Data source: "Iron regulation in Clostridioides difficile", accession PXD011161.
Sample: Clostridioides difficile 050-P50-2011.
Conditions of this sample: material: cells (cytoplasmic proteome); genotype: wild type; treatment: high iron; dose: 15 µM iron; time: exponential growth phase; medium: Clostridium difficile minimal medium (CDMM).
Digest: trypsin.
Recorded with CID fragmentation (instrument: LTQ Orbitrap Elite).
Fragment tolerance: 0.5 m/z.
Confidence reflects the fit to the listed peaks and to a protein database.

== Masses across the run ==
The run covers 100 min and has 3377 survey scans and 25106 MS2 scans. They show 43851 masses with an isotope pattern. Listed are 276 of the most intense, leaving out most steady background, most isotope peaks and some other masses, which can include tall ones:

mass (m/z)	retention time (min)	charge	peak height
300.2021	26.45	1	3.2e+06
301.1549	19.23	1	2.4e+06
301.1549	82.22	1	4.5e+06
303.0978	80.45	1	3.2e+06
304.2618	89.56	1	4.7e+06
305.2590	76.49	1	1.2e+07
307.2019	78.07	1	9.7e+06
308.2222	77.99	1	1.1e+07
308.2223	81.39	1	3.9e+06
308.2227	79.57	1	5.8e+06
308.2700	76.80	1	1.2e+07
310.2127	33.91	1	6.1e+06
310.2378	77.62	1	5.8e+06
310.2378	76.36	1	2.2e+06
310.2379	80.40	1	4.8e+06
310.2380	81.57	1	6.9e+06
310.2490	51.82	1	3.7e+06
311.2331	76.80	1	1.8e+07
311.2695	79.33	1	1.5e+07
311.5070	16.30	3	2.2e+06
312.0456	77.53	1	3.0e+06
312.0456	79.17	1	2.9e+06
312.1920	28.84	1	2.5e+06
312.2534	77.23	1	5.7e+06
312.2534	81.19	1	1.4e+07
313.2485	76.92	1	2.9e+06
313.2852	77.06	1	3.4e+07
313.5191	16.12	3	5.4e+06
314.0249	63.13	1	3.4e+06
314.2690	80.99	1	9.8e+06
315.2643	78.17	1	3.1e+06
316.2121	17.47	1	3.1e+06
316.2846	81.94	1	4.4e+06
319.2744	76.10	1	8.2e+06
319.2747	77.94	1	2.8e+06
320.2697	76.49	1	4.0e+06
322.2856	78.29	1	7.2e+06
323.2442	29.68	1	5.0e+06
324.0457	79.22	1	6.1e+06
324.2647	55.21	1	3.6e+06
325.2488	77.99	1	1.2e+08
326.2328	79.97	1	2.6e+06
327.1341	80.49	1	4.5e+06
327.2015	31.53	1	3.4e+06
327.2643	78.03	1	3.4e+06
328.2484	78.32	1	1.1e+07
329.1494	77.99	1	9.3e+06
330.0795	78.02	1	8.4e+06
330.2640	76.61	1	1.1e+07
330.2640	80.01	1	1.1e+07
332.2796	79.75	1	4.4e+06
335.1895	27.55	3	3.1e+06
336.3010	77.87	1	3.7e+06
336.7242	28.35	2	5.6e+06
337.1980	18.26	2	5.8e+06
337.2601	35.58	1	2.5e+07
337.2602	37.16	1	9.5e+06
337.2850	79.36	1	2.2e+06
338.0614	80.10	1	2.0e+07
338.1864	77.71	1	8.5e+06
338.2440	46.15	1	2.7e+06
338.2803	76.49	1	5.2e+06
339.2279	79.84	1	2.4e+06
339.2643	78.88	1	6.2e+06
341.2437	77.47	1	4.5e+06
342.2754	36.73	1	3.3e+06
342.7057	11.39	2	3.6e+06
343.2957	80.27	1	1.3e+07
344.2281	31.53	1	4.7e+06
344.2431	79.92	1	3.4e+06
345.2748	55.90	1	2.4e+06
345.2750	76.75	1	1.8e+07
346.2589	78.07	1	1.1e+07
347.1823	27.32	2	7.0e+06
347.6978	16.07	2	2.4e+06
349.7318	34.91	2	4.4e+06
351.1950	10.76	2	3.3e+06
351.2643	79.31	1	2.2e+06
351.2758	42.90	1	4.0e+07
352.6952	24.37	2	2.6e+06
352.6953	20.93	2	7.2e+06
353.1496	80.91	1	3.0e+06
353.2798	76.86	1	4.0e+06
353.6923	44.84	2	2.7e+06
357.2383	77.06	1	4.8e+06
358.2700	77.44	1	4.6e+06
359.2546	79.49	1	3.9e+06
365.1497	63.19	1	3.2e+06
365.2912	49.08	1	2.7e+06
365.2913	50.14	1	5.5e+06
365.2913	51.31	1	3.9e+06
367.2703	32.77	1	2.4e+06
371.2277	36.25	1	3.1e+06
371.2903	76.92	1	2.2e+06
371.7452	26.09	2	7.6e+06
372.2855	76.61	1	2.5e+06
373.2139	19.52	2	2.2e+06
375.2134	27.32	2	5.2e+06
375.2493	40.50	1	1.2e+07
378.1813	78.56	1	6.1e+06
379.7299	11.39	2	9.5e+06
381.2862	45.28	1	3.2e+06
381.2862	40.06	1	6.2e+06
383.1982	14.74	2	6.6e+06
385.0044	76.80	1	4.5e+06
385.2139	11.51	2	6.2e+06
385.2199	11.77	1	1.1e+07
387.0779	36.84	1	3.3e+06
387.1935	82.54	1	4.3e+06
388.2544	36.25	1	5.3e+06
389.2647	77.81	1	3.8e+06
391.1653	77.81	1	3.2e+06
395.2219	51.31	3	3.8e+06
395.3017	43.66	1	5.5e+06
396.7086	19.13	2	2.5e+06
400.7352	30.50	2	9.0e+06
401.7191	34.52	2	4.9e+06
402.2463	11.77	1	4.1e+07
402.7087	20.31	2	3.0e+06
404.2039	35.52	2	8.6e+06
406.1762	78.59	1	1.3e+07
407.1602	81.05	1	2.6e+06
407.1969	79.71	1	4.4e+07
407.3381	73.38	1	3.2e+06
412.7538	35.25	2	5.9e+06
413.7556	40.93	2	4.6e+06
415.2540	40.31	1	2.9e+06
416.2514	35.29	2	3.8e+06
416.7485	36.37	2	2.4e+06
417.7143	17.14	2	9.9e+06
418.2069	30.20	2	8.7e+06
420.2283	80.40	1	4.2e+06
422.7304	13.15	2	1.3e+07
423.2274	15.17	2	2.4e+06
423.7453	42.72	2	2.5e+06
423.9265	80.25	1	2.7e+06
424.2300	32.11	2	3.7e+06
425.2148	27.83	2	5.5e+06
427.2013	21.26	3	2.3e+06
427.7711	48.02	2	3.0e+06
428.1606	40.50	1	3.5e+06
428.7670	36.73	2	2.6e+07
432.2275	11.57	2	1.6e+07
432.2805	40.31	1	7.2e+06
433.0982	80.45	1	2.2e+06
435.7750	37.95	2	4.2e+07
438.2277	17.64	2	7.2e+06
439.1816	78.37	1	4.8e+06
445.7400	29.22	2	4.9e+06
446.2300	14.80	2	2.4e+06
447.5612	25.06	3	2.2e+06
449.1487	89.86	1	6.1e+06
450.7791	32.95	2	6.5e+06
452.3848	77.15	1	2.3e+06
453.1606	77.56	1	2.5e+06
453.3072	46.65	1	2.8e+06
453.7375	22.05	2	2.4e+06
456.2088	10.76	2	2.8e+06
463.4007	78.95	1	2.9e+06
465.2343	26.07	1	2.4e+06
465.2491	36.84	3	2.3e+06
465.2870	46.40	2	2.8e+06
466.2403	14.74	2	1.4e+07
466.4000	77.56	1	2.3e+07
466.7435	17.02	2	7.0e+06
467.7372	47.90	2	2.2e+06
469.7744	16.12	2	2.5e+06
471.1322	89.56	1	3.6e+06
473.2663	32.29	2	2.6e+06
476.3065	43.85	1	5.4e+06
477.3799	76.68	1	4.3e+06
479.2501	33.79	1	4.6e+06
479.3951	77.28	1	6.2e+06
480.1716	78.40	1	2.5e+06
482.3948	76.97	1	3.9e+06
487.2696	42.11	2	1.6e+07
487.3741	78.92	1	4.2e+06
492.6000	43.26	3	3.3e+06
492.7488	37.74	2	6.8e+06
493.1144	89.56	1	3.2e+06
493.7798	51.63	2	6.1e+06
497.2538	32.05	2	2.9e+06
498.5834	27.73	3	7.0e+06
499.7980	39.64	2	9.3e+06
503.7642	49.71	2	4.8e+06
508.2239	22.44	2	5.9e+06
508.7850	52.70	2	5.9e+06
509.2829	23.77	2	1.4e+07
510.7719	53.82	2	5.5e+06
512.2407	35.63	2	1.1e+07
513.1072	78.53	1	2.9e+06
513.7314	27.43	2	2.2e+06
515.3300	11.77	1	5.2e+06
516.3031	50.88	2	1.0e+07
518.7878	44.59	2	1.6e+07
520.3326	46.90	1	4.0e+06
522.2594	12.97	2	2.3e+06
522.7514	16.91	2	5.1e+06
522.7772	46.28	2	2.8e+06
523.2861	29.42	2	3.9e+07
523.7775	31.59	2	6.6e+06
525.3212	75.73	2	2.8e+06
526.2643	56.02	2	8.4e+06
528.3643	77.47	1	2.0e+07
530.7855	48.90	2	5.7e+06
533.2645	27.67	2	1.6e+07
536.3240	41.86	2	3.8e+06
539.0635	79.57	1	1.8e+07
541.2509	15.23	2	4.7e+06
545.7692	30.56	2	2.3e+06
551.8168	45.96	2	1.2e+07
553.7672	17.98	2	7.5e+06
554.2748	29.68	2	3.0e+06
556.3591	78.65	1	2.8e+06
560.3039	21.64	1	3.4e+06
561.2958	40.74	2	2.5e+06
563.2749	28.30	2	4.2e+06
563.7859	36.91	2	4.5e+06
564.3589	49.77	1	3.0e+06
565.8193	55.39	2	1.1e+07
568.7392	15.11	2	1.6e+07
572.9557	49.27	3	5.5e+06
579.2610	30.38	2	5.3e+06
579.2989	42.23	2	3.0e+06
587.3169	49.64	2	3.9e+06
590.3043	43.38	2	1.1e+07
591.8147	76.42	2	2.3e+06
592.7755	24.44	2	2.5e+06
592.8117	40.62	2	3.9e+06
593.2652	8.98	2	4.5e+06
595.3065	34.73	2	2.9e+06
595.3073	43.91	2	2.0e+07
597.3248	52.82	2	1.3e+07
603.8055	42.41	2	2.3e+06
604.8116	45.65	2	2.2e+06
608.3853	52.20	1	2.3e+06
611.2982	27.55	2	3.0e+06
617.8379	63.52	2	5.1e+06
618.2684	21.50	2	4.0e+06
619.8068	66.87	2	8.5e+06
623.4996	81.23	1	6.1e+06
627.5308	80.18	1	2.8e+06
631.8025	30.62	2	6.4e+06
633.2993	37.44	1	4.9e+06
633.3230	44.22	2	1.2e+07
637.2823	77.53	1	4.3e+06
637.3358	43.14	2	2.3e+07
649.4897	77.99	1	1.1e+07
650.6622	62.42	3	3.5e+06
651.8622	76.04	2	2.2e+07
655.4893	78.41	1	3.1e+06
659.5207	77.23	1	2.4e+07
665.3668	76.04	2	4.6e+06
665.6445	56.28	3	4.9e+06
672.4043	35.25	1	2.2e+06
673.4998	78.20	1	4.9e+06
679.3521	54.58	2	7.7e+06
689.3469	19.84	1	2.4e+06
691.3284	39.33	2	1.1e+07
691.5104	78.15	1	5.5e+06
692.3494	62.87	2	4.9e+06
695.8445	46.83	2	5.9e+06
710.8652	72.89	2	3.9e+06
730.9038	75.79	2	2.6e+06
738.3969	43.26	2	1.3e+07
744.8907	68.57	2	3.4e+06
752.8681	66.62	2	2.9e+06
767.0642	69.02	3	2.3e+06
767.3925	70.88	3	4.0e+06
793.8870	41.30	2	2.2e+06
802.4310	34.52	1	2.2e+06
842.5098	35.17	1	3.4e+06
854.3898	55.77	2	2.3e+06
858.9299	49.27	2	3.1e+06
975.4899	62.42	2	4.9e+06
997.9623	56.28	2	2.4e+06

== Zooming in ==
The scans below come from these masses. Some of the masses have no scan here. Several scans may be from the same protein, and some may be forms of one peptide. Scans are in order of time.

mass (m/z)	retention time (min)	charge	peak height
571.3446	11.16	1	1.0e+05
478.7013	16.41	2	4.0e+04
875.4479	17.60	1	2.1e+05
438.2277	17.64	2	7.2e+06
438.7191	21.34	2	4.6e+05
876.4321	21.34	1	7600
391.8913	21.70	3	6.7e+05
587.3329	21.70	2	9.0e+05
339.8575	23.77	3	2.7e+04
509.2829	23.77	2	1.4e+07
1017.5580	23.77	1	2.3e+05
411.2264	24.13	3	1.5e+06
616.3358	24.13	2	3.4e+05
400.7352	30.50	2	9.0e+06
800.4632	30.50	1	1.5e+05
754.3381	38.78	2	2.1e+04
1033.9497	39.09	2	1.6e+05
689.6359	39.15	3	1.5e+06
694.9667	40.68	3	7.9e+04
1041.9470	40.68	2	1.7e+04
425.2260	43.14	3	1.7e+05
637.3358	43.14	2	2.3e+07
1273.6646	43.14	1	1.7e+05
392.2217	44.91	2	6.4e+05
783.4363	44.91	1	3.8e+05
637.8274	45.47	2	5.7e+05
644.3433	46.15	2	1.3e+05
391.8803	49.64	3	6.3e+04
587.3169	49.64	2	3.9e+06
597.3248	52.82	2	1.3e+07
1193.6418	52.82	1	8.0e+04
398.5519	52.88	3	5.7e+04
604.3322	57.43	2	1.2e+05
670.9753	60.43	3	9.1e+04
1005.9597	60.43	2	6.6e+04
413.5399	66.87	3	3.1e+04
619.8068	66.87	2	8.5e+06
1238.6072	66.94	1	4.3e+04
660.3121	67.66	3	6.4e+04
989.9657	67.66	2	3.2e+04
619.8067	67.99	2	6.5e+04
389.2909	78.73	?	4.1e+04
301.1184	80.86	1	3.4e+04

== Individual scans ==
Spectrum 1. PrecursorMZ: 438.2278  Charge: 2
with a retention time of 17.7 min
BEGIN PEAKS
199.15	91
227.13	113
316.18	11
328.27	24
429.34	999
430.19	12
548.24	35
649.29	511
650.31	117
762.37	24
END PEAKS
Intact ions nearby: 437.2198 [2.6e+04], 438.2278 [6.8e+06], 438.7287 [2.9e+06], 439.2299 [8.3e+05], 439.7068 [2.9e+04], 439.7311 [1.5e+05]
Shortlist: {"ILTGDNDK": 0.90}
Explained peaks:
a2+	199.15
b2+	227.13
b3+	328.27
parent-H2O++	429.34
y5+	548.24
y6+	649.29
y6+ isotope	650.31
y7+	762.37

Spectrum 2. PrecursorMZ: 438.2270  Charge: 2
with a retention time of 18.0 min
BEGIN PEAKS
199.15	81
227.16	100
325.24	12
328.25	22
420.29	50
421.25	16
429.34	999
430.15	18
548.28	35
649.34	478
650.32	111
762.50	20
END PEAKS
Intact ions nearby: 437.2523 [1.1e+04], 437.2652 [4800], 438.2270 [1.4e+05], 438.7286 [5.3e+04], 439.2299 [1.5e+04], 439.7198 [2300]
Same precursor as scan 1 and at about the same time. The peaks in common include that scan's b2+, b3+, y5+, y6+ and y7+.
Shortlist: {"ILTGDNDK": 0.90}
Explained peaks:
a2+	199.15
b2+	227.16
b3+	328.25
parent-H2O++	429.34
y5+	548.28
y6+	649.34
y6+ isotope	650.32
y7+	762.50

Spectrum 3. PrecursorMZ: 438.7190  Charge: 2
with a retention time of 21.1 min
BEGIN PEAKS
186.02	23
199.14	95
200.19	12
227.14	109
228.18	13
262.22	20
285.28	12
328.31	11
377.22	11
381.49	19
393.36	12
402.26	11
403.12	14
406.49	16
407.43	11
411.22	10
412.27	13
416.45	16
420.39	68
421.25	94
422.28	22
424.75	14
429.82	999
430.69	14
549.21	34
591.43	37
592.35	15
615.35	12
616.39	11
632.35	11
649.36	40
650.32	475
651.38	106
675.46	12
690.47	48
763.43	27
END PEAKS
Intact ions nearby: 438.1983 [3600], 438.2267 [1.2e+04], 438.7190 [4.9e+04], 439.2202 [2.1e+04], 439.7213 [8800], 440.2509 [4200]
Shortlist: {"ILTGDN[Deamidated]DK": 0.98}
Explained peaks:
a2+	199.14
b2+	227.14
parent-H2O++	429.82
y5+	549.21
y6+	650.32
y6+ isotope	651.38
y7+	763.43

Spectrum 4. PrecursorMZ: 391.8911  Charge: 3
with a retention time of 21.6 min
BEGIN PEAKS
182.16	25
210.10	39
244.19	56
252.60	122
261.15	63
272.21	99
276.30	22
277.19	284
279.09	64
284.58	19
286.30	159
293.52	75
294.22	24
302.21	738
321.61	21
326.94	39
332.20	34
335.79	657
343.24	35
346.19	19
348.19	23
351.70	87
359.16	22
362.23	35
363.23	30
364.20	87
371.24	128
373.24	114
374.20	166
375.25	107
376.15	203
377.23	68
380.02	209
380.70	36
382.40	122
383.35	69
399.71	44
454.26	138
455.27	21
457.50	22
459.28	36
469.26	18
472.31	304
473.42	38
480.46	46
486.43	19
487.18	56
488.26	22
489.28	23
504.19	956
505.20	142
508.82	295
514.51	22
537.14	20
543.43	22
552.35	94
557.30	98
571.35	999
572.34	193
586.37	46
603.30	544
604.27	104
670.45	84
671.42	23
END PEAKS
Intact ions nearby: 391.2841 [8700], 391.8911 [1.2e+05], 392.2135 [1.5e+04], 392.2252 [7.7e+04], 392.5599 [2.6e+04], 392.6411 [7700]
Shortlist: {"RLTTVVQDNK": 0.99}
Explained peaks:
y4++	252.60
y2+	261.15
b5-H2O++	277.19
b5++	286.30
y5++	302.21
b6++	335.79
y6++	351.70
y3-NH3+	359.16
b3+	371.24
y3+	376.15
y3+ isotope	377.23
b7++	399.71
b4-H2O+	454.26
b4+	472.31
b4+ isotope	473.42
y4-NH3+	487.18
y4-NH3+ isotope	488.26
y4+	504.19
y4+ isotope	505.20
b5+	571.35
b5+ isotope	572.34
y5+	603.30
y5+ isotope	604.27
b6+	670.45
b6+ isotope	671.42

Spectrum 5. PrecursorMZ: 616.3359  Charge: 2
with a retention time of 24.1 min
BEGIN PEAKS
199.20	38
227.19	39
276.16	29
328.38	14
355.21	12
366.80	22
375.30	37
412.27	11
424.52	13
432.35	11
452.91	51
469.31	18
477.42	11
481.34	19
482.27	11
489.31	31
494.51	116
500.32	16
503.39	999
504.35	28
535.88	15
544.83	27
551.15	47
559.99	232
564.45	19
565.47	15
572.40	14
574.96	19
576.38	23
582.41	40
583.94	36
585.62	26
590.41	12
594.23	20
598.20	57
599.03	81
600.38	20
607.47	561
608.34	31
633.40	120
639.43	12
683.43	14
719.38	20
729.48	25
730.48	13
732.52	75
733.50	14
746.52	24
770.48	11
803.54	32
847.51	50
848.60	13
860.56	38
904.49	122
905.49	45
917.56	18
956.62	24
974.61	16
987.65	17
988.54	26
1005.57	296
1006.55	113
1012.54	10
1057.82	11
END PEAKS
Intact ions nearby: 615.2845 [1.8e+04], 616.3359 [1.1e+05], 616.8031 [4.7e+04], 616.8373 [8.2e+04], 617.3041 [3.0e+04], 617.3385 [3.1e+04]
Against scan 1, the neutral mass is about 356.22 Da heavier. The peaks in common include that scan's b2+. Shifted by that mass: scan 1's y5+ to 904.49 (y8+ here), y6+ to 1005.57 (y9+ here).
Shortlist: {"ILTGDNDKVTR": 0.99}
Explained peaks:
a2+	199.20
b2+	227.19
y2+	276.16
y6++	366.80
y3+	375.30
y8++	452.91
y9-H2O++	494.51
y4+	503.39
y4+ isotope	504.35
y10++	559.99
parent-H2O++	607.47
b7+	729.48
b7+ isotope	730.48
y6+	732.52
y6+ isotope	733.50
y7+	847.51
y7+ isotope	848.60
y8+	904.49
y8+ isotope	905.49
b9+	956.62
y9-NH3+	988.54
y9+	1005.57
y9+ isotope	1006.55

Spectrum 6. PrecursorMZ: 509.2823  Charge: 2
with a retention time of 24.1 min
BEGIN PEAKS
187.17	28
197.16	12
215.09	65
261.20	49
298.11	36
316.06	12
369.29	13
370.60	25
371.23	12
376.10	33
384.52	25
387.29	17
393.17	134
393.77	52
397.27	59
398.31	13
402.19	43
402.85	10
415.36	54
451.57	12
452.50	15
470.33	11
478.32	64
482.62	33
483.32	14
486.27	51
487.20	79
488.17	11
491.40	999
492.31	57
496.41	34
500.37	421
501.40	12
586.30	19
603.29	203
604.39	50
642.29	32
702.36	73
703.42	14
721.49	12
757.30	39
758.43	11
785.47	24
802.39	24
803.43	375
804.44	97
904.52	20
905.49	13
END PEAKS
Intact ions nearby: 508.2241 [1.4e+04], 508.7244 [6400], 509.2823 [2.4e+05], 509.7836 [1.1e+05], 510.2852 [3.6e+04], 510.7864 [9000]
Relative to scan 4, this peptide measures about 156.10 Da lighter. The peaks in common include that scan's y2+, y3+ and y5+. Shifted by that mass: that scan's b3+ to 215.09 (b2+ here), b5+ to 415.36 (b4+ here).
Shortlist: {"LTTVVQDNK": 0.99}
Explained peaks:
a2+	187.17
b2+	215.09
y2+	261.20
b3-H2O+	298.11
y3+	376.10
y7-H2O++	393.17
b4-H2O+	397.27
b4-H2O+ isotope	398.31
y7++	402.19
b4+	415.36
y4-NH3+	487.20
y4-NH3+ isotope	488.17
b5-H2O+	496.41
parent-H2O++	500.37
y5+	603.29
y5+ isotope	604.39
b6+	642.29
y6+	702.36
y6+ isotope	703.42
b7+	757.30
b7+ isotope	758.43
y7-H2O+	785.47
y7+	803.43
y7+ isotope	804.44

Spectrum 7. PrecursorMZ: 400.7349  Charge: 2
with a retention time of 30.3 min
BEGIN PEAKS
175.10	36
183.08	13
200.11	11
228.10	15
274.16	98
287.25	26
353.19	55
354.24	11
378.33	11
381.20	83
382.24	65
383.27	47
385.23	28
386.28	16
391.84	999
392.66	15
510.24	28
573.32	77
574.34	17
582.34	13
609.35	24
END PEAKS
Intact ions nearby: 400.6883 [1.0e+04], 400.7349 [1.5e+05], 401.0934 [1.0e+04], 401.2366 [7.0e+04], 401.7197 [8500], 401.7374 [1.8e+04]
Shortlist: {"QVGLEVR": 0.95}
Explained peaks:
y1+	175.10
y2+	274.16
y5++	287.25
b4-NH3+	381.20
y3-H2O+	385.23
parent-H2O++	391.84
b5-NH3+	510.24
y5+	573.32
y5+ isotope	574.34
b6-NH3+	609.35

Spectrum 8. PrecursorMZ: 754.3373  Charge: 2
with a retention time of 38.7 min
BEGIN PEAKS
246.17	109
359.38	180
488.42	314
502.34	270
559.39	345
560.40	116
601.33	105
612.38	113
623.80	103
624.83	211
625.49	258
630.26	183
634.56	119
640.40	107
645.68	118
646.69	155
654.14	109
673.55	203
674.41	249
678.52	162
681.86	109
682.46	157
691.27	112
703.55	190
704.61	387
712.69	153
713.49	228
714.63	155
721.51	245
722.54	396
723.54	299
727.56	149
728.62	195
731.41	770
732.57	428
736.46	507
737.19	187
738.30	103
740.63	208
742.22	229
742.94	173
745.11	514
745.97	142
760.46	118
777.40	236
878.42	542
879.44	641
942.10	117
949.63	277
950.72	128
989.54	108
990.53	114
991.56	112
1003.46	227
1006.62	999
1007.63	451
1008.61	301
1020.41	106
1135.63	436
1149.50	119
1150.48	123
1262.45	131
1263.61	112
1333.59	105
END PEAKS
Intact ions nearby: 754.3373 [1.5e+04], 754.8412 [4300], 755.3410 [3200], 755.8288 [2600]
Shortlist: {"GSDLEQM[Oxidation]GDAELAR": 0.99}
Explained peaks:
y2+	246.17
y3+	359.38
y4+	488.42
b5+	502.34
y5+	559.39
y5+ isotope	560.40
b6-H2O+	612.38
b6+	630.26
y6+	674.41
y12++	682.46
y7-H2O+	713.49
y7+	731.41
y7+ isotope	732.57
parent-H2O++	745.11
b7-NH3+	760.46
b7+	777.40
y8+	878.42
y9-NH3+	989.54
b10-NH3+	1003.46
y9+	1006.62
y9+ isotope	1007.63
b10+	1020.41
y10+	1135.63
b11+	1149.50
b13+	1333.59

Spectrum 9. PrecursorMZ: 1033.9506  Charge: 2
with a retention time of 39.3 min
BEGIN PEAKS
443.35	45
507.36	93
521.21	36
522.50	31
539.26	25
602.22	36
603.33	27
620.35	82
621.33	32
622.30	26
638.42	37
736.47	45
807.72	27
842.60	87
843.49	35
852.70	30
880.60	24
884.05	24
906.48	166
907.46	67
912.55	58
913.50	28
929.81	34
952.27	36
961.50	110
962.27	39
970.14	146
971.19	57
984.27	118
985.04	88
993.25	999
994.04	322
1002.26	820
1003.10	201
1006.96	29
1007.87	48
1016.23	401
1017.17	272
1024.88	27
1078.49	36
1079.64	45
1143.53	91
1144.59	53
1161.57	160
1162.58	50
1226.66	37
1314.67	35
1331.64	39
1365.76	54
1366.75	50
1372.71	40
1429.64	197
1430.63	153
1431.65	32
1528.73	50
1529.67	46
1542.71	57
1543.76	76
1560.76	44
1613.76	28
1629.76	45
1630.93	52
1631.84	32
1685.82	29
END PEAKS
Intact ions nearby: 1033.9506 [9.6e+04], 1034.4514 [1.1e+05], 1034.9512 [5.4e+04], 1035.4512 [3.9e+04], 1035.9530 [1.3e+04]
Shortlist: {"ENGHTVGFM[Oxidation]GDGINDAAAM[Oxidation]K": 0.99}
Explained peaks:
y5+	507.36
b5-H2O+	521.21
b5+	539.26
b6-H2O+	620.35
b6+	638.42
y7+	736.47
b8+	842.60
b8+ isotope	843.49
y17++	884.05
y9+	906.48
y9+ isotope	907.46
y18++	912.55
a9+	961.50
y11+	1078.49
b11-H2O+	1143.53
b11+	1161.57
b11+ isotope	1162.58
b13-NH3+	1314.67
b13+	1331.64
y13+	1372.71
y14+	1429.64
y14+ isotope	1430.63
y15+	1528.73
y15+ isotope	1529.67
b15-H2O+	1542.71
b15-NH3+	1543.76
b15+	1560.76
b16-H2O+	1613.76
y16+	1629.76
y16+ isotope	1630.93
b17-NH3+	1685.82

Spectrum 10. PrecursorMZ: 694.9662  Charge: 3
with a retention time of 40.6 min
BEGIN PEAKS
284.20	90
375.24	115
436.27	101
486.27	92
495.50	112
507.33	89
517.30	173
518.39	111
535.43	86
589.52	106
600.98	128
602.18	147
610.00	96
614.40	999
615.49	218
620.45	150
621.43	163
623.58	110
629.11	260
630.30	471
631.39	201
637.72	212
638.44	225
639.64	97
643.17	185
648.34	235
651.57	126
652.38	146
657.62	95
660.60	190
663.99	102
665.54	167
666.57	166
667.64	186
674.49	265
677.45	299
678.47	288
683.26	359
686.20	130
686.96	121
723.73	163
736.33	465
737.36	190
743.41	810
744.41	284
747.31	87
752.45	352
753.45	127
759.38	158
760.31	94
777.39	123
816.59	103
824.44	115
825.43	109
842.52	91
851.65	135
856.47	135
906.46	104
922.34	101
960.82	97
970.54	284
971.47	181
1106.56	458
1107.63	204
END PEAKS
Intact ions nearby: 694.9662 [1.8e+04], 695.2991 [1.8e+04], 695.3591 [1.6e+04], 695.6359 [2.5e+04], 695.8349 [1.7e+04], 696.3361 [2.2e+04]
Shortlist: {"ENGHTVGFM[Oxidation]GDGINDAAAM[Dioxidation]K": 0.40, "another sequence or form": 0.60}
Explained peaks:
b3-NH3+	284.20
b9++	495.50
b12++	610.00
y18+++	614.40
b6-H2O+ or y6-H2O+	620.45
y6+ or b6+	638.44
b7-H2O+	677.45
y14++ or b14++	723.73
y7+	752.45
y7+ isotope	753.45
b16++	816.59
b8-H2O+	824.44
b8+	842.52

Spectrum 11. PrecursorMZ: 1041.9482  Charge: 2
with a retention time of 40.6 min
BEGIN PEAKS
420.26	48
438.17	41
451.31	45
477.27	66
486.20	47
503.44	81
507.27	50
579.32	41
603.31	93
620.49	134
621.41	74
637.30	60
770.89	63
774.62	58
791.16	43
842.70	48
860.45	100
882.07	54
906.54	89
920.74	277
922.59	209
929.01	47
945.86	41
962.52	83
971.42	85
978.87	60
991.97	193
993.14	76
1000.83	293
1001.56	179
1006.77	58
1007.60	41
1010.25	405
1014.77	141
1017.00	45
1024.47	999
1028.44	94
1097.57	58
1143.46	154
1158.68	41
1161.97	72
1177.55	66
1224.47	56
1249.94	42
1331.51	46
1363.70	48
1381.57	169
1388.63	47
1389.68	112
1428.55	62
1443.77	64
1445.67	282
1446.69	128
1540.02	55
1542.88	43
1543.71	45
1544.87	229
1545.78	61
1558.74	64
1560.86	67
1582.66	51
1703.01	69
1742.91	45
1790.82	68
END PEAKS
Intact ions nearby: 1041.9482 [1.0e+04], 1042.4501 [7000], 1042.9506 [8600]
Shortlist: {"ENGHTVGFM[Dioxidation]GDGINDAAAM[Oxidation]K": 0.40, "another sequence or form": 0.60}
Explained peaks:
b4-H2O+	420.26
b4+	438.17
y5+	507.27
b6-H2O+	620.49
y9+	906.54
y18++	920.74
b11+	1177.55
y12-NH3+	1224.47
y13+	1388.63
y14-NH3+	1428.55
b14-H2O+	1443.77
y14+	1445.67
y14+ isotope	1446.69
y15+	1544.87
y15+ isotope	1545.78
b15-H2O+	1558.74

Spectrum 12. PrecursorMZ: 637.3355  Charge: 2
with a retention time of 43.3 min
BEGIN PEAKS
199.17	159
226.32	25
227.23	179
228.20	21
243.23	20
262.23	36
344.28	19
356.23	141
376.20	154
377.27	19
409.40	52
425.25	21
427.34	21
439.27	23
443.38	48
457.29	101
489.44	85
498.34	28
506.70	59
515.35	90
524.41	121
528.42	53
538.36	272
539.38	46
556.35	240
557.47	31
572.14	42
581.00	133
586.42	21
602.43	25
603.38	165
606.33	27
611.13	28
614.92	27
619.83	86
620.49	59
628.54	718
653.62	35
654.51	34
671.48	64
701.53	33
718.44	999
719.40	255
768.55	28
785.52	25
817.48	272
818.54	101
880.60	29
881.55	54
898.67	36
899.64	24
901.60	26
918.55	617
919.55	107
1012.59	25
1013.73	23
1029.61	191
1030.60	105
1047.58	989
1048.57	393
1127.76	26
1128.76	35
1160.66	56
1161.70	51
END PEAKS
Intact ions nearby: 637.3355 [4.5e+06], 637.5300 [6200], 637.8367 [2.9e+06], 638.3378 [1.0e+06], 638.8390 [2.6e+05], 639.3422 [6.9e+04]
Shortlist: {"ILETVDNLNDK": 0.99}
Explained peaks:
a2+	199.17
b2+	227.23
y2+	262.23
b3+	356.23
y3+	376.20
y3+ isotope	377.27
y7++	409.40
b4-H2O+	439.27
b4+	457.29
y4+	489.44
y9-H2O++	515.35
y9++	524.41
a5+	528.42
b5-H2O+	538.36
b5-H2O+ isotope	539.38
b5+	556.35
b5+ isotope	557.47
y10++	581.00
y5-NH3+	586.42
y5+	603.38
parent-H2O++	628.54
b6+	671.48
y6+	718.44
y6+ isotope	719.40
b7-NH3+	768.55
b7+	785.52
y7+	817.48
y7+ isotope	818.54
b8-H2O+	880.60
b8-NH3+	881.55
b8+	898.67
b8+ isotope	899.64
y8+	918.55
y8+ isotope	919.55
b9+	1012.59
y9-H2O+	1029.61
y9-H2O+ isotope	1030.60
y9+	1047.58
y9+ isotope	1048.57
b10+	1127.76
y10+	1160.66
y10+ isotope	1161.70

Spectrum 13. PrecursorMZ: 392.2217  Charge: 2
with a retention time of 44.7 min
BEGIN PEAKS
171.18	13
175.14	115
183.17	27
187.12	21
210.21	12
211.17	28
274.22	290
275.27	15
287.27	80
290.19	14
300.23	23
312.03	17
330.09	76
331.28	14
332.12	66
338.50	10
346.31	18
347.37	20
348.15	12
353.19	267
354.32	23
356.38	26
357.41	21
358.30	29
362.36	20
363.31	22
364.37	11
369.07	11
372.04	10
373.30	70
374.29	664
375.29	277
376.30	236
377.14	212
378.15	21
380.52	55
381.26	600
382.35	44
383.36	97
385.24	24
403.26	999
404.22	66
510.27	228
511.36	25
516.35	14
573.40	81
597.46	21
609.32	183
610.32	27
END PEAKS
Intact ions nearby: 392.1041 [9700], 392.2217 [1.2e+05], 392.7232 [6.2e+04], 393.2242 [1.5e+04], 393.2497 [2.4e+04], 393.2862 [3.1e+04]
Relative to scan 7, this peptide measures about 17.03 Da lighter. Recurring here: that scan's y1+, y2+, y5+ and y5++.
Shortlist: {"[Gln->pyro-Glu]-QVGLEVR": 0.99}
Explained peaks:
y1+	175.14
a2+	183.17
b2+	211.17
y2+	274.22
y5++	287.27
b4-H2O+	363.31
b4+	381.26
b4+ isotope	382.35
parent-H2O++	383.36
y3-H2O+	385.24
y3+	403.26
y3+ isotope	404.22
b5+	510.27
b5+ isotope	511.36
y5+	573.40
b6+	609.32
b6+ isotope	610.32

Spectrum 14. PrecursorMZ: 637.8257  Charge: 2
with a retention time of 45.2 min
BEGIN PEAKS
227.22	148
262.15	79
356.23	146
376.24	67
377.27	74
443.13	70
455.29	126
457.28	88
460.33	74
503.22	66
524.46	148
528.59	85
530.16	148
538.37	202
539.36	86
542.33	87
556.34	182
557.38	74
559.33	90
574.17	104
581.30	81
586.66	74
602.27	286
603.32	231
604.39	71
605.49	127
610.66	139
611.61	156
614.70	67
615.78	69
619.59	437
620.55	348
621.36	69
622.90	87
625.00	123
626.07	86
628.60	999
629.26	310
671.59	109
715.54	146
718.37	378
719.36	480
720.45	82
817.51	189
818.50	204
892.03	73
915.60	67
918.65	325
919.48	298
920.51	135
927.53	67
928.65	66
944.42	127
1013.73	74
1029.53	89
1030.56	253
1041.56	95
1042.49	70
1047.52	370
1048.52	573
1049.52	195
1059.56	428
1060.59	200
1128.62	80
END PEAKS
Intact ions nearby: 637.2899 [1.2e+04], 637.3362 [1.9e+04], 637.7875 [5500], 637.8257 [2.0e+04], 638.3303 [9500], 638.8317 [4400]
Compared with scan 12, this peptide measures about 0.98 Da heavier. Recurring here: that scan's b2+, b3+, b4+, b5+, y2+ and y10++.
Shortlist: {"ILETVDNLN[Deamidated]DK": 0.50, "ILETVDN[Deamidated]LNDK": 0.45}
These differ only in where the modification sits.
Explained peaks (first sequence):
b2+	227.22
y2+	262.15
b3+	356.23
y3+	377.27
b4+	457.28
y8++	460.33
b5-H2O+	538.37
b5-H2O+ isotope	539.36
b5+	556.34
b5+ isotope	557.38
y10++	581.30
parent-H2O++	628.60
y6+	719.36
y6+ isotope	720.45
y7+	818.50
y8+	919.48
y8+ isotope	920.51
b9+	1013.73
y9+	1048.52
y9+ isotope	1049.52
b10+	1128.62

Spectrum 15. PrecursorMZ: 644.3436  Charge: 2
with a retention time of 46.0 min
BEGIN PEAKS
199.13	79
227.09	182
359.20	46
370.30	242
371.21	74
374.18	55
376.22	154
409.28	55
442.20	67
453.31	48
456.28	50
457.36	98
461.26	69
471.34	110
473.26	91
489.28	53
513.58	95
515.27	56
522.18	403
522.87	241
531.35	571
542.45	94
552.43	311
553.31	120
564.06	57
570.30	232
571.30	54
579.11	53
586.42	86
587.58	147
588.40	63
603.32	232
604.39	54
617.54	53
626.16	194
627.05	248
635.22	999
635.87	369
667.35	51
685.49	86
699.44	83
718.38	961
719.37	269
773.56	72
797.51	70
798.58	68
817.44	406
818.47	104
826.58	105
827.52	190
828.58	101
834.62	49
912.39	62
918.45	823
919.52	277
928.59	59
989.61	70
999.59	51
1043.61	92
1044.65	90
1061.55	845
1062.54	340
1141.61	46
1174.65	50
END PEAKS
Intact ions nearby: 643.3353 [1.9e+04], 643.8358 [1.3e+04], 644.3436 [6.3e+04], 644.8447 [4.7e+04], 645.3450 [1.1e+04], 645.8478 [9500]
Relative to scan 12, the neutral mass is about 14.02 Da heavier. The peaks in common include that scan's b2+, y3+, y4+, y5+, y6+, y7+, y7++ and y8+. Shifted by that mass: scan 12's b3+ to 370.30, b4+ to 471.34, b5+ to 570.30, b6+ to 685.49, b10+ to 1141.61.
Shortlist: {"ILE[Methyl]TVDNLNDK": 0.90}
Explained peaks:
a2+	199.13
b2+	227.09
y3-NH3+	359.20
b3+	370.30
b3+ isotope	371.21
y3+	376.22
y7++	409.28
b4-H2O+	453.31
b4+	471.34
y4+	489.28
y9++	531.35
b5-H2O+	552.43
b5-H2O+ isotope	553.31
b5+	570.30
b5+ isotope	571.30
y5+	603.32
y5+ isotope	604.39
parent-H2O++	635.22
b6-H2O+	667.35
b6+	685.49
y6+	718.38
y6+ isotope	719.37
y7+	817.44
y7+ isotope	818.47
y8+	918.45
y8+ isotope	919.52
y9-H2O+	1043.61
y9+	1061.55
y9+ isotope	1062.54
b10+	1141.61
y10+	1174.65

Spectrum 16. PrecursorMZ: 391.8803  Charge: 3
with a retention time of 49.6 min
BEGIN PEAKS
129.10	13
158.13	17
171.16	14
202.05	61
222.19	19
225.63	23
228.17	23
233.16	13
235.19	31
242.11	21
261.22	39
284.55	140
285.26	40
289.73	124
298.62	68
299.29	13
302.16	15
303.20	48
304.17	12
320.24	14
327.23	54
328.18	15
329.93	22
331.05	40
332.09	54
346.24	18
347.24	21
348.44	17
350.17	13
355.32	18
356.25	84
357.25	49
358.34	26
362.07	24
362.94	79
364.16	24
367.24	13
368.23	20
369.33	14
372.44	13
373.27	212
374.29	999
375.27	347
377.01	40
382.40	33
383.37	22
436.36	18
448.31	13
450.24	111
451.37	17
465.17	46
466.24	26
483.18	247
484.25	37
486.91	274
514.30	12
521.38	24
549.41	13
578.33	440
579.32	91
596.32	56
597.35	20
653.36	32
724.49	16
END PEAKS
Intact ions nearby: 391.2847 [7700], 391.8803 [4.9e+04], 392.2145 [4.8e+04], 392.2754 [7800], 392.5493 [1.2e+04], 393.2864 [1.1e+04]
Shortlist: {"SNPSPIGAFGVK": 0.99}
Explained peaks:
b2+	202.05
y4++	225.63
y2-H2O+	228.17
y6++ or b6-H2O++	289.73
b6++	298.62
y3+	303.20
b7++	327.23
b4-H2O+	368.23
y4+	450.24
y4+ isotope	451.37
b5+	483.18
b5+ isotope	484.25
y10++	486.91
y5+	521.38
y6+	578.33
y6+ isotope	579.32
b6+	596.32
b6+ isotope	597.35
b7+	653.36

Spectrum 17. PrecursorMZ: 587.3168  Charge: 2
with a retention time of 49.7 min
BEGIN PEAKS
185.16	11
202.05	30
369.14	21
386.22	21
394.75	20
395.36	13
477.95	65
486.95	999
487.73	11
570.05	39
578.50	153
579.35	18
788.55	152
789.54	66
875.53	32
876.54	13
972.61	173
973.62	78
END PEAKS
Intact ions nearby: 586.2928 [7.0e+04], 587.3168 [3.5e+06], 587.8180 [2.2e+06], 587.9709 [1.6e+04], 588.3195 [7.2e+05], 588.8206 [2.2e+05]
Shortlist: {"SNPSPIGAFGVK": 0.90}
Explained peaks:
b2-NH3+	185.16
b2+	202.05
b4-NH3+	369.14
b4+	386.22
y10-H2O++	477.95
y10++	486.95
y8+	788.55
y8+ isotope	789.54
y9+	875.53
y9+ isotope	876.54
y10+	972.61
y10+ isotope	973.62

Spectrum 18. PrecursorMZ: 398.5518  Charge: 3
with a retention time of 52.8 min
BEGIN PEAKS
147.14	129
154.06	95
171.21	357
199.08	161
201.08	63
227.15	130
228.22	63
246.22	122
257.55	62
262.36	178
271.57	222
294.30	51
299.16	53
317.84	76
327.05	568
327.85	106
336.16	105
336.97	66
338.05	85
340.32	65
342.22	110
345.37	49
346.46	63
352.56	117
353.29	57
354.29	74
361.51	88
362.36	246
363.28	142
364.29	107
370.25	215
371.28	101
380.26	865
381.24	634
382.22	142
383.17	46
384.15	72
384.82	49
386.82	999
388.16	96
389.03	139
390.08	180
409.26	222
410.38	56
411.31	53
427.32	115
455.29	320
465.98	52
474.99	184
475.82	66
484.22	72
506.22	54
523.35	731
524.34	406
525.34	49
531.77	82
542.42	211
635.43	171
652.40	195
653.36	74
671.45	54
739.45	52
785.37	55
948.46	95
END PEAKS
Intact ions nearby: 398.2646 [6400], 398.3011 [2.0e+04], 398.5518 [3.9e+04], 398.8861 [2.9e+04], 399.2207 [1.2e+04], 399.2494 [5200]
Shortlist: {"LIDLSENYVK": 0.99}
Explained peaks:
y1+	147.14
b2+	227.15
y2+	246.22
y4++	262.36
b5++	271.57
y5-H2O++	317.84
y5++	327.05
b6++	336.16
b3+	342.22
y6++	370.25
y3+	409.26
y3+ isotope	410.38
b4+	455.29
b8++	474.99
y8++	484.22
y4-NH3+	506.22
y4+	523.35
y9-H2O++	531.77
b5+	542.42
y5+	652.40
b6+	671.45
y6+	739.45
b7+	785.37
b8+	948.46

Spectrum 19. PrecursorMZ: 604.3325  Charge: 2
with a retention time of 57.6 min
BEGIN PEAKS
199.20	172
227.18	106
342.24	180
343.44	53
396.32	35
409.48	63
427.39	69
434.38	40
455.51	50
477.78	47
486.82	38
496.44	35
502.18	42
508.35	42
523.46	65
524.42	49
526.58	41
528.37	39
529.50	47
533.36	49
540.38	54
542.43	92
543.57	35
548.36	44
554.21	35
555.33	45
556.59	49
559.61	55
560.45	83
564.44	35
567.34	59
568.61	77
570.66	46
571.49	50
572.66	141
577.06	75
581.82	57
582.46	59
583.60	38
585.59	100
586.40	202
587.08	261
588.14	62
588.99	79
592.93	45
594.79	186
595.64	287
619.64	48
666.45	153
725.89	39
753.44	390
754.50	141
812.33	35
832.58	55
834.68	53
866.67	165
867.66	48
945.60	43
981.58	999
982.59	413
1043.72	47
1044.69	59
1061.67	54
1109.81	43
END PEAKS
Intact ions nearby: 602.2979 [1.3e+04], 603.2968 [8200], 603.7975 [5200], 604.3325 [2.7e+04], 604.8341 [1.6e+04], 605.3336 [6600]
Compared with scan 18, the neutral mass is about 14.02 Da heavier. Recurring here: that scan's b2+, b3+, b4+, b5+, y3+ and y4+. Moved by the same mass: scan 18's y5+ to 666.45, y6+ to 753.44.
Shortlist: {"LIDLSE[Methyl]NYVK": 0.90}
Explained peaks:
a2+	199.20
b2+	227.18
b3+	342.24
y3+	409.48
a4+	427.39
b4+	455.51
y4+	523.46
b5+	542.43
b5+ isotope	543.57
parent-H2O++	595.64
y5+	666.45
y6+	753.44
y6+ isotope	754.50
y7+	866.67
y7+ isotope	867.66
b8-NH3+	945.60
y8+	981.58
y8+ isotope	982.59
b9-H2O+	1043.72
b9-NH3+	1044.69
b9+	1061.67

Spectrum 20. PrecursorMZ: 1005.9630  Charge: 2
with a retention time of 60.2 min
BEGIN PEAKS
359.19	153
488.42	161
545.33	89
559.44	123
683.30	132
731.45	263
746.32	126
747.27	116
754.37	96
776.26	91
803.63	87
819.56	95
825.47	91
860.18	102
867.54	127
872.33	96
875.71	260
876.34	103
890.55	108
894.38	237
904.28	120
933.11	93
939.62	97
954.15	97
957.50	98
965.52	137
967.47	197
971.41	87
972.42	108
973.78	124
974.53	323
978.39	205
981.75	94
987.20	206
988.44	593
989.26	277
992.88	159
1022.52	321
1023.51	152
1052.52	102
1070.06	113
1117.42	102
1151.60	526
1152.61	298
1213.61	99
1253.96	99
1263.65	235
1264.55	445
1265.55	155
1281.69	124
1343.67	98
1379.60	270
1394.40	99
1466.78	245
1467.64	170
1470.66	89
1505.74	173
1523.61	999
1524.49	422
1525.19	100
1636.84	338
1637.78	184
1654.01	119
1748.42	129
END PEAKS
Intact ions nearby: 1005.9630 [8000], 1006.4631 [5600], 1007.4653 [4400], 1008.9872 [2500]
Against scan 8, the neutral mass is about 503.25 Da heavier. Recurring here: scan 8's y3+, y5+ and y7+.
Shortlist: {"NM[Oxidation]LLGSDLEQM[Dioxidation]GDAELAR": 0.90}
Explained peaks:
y3+	359.19
y4+ or b4+	488.42
b5+	545.33
y5+	559.44
y7+	731.45
y16++	875.71
y8+	894.38
b9-H2O+	971.41
b9-NH3+	972.42
y9+	1022.52
y9+ isotope	1023.51
b10+	1117.42
y10+	1151.60
y10+ isotope	1152.61
b11-NH3+	1263.65
y11+	1264.55
y11+ isotope	1265.55
y12+	1379.60
y13+	1466.78
y13+ isotope	1467.64
b14-H2O+ or y14-H2O+	1505.74
y14+ or b14+	1523.61
y15+	1636.84
y15+ isotope	1637.78

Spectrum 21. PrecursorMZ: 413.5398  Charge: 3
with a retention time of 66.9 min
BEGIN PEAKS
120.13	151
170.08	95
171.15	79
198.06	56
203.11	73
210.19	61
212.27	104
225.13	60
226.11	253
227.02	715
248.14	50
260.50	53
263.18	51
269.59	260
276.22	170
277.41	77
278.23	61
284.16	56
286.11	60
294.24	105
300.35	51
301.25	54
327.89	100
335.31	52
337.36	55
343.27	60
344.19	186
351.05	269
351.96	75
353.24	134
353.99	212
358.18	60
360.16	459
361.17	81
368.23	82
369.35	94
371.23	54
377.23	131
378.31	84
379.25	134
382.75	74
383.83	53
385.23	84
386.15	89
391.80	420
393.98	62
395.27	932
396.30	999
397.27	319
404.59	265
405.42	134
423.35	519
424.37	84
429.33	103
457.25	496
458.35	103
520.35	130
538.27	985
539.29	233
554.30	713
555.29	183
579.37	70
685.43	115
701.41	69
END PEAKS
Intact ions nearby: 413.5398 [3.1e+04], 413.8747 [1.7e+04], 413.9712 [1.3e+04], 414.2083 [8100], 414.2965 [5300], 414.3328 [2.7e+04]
Shortlist: {"VDEIPFDFTR": 0.99}
Explained peaks:
imm F	120.13
y3++	212.27
y2+	276.22
y5++	343.27
b3+	344.19
y6++	391.80
y3+	423.35
y3+ isotope	424.37
b4+	457.25
b4+ isotope	458.35
y4+	538.27
y4+ isotope	539.29
b5+	554.30
b5+ isotope	555.29
y5+	685.43
b6+	701.41

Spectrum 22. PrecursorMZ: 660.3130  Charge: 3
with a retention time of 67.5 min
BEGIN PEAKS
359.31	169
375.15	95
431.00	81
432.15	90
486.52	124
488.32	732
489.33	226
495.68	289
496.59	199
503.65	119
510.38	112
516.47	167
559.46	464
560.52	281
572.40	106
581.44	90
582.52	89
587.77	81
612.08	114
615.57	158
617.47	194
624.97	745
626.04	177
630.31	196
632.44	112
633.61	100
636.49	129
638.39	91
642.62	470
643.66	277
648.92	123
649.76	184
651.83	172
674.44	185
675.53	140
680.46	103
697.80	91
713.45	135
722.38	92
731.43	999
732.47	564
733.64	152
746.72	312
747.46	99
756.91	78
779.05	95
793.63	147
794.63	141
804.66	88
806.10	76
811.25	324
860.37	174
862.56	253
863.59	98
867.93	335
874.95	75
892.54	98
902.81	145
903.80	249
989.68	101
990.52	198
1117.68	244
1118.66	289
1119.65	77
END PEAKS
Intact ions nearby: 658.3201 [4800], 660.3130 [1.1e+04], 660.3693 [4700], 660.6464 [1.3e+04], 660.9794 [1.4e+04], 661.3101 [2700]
Compared with scan 20, the neutral mass is about 31.99 Da lighter. Shared peaks include scan 20's y3+ and y7+. Moved by the same mass: that scan's y8+ to 862.56, y9+ to 990.52.
Shortlist: {"NM[Oxidation]LLGSDLEQMGDAELAR": 0.99}
Explained peaks:
y3+	359.31
b3+	375.15
y4+ or b4+	488.32
y5+ or b10++	559.46
b11++	624.97
b6+	632.44
y6+	674.44
y7-H2O+	713.45
y7+	731.43
y7+ isotope	732.47
y14++ or b14++	746.72
b7+	747.46
b15++	811.25
y8+	862.56
y8+ isotope	863.59
y9+	990.52

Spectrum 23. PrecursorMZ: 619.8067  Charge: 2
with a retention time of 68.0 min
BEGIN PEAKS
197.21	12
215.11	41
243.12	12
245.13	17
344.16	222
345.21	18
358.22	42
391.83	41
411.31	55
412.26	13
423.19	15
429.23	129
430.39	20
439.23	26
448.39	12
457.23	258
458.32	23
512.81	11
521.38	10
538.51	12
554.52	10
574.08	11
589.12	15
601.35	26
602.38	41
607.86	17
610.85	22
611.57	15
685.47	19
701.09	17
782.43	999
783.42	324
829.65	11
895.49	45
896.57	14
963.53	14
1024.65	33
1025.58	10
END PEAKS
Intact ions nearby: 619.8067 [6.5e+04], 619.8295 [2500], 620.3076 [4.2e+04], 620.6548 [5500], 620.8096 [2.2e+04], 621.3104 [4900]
The same neutral mass as scan 21, at another charge. Recurring here: scan 21's b3+, b4+ and y6++.
Shortlist: {"VDEIPFDFTR": 0.99}
Explained peaks:
b2+	215.11
b3+	344.16
y6++	391.83
a4+	429.23
b4-H2O+	439.23
b4+	457.23
b4+ isotope	458.32
parent-H2O++	610.85
y6+	782.43
y6+ isotope	783.42
y7+	895.49
y7+ isotope	896.57
y8+	1024.65
y8+ isotope	1025.58

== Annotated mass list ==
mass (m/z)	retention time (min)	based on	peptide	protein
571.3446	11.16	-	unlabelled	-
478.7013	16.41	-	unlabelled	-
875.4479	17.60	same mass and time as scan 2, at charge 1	ILTGDNDK	mgtA
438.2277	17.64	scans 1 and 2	ILTGDNDK	mgtA
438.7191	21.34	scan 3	ILTGDN[Deamidated]DK	mgtA
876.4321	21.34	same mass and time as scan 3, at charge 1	ILTGDN[Deamidated]DK	mgtA
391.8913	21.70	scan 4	RLTTVVQDNK	mgtA
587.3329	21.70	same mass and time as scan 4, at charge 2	RLTTVVQDNK	mgtA
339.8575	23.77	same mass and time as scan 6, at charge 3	LTTVVQDNK	mgtA
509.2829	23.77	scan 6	LTTVVQDNK	mgtA
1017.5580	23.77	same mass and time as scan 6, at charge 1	LTTVVQDNK	mgtA
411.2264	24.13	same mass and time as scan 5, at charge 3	ILTGDNDKVTR	mgtA
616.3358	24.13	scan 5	ILTGDNDKVTR	mgtA
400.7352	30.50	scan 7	QVGLEVR	mgtA
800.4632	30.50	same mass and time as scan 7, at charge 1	QVGLEVR	mgtA
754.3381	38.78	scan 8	GSDLEQM[Oxidation]GDAELAR	mgtA
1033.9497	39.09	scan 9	ENGHTVGFM[Oxidation]GDGINDAAAM[Oxidation]K	mgtA
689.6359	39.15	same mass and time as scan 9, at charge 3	ENGHTVGFM[Oxidation]GDGINDAAAM[Oxidation]K	mgtA
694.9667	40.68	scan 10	ENGHTVGFM[Oxidation]GDGINDAAAM[Dioxidation]K (only a guess)	mgtA, if the peptide is right
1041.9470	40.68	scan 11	ENGHTVGFM[Dioxidation]GDGINDAAAM[Oxidation]K (only a guess)	mgtA, if the peptide is right
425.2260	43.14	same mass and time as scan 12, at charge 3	ILETVDNLNDK	mgtA
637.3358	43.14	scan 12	ILETVDNLNDK	mgtA
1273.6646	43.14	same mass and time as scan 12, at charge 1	ILETVDNLNDK	mgtA
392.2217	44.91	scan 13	[Gln->pyro-Glu]-QVGLEVR	mgtA
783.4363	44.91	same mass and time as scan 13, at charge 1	[Gln->pyro-Glu]-QVGLEVR	mgtA
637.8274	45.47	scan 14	ILETVDNLN[Deamidated]DK (site uncertain)	mgtA
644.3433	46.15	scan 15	ILE[Methyl]TVDNLNDK	mgtA
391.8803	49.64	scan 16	SNPSPIGAFGVK	mgtA
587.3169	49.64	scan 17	SNPSPIGAFGVK	mgtA
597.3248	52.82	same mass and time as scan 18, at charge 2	LIDLSENYVK	mgtA
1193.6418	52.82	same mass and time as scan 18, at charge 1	LIDLSENYVK	mgtA
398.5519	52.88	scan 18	LIDLSENYVK	mgtA
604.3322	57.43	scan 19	LIDLSE[Methyl]NYVK	mgtA
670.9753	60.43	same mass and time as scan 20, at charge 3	NM[Oxidation]LLGSDLEQM[Dioxidation]GDAELAR	mgtA
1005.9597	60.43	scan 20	NM[Oxidation]LLGSDLEQM[Dioxidation]GDAELAR	mgtA
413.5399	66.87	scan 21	VDEIPFDFTR	mgtA
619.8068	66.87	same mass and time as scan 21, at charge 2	VDEIPFDFTR	mgtA
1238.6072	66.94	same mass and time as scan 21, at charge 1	VDEIPFDFTR	mgtA
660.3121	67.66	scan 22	NM[Oxidation]LLGSDLEQMGDAELAR	mgtA
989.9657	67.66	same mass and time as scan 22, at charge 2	NM[Oxidation]LLGSDLEQMGDAELAR	mgtA
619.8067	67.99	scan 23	VDEIPFDFTR	mgtA
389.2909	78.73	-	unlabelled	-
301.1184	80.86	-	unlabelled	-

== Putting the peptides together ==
- Scans 1, 2, 3, 4, 5, 6, 7, 8, 9, 12, 13, 14, 15, 16, 17, 18, 19, 20, 21, 22 and 23: 12 peptides of Magnesium-transporting ATPase, P-type 1 (mgtA, Q180M0). These scans cover residues 429-448, 450-459, 497-507, 518-529, 566-576, 581-605 and 630-649 of its 921 residues. Scans 10 and 11 may belong here too.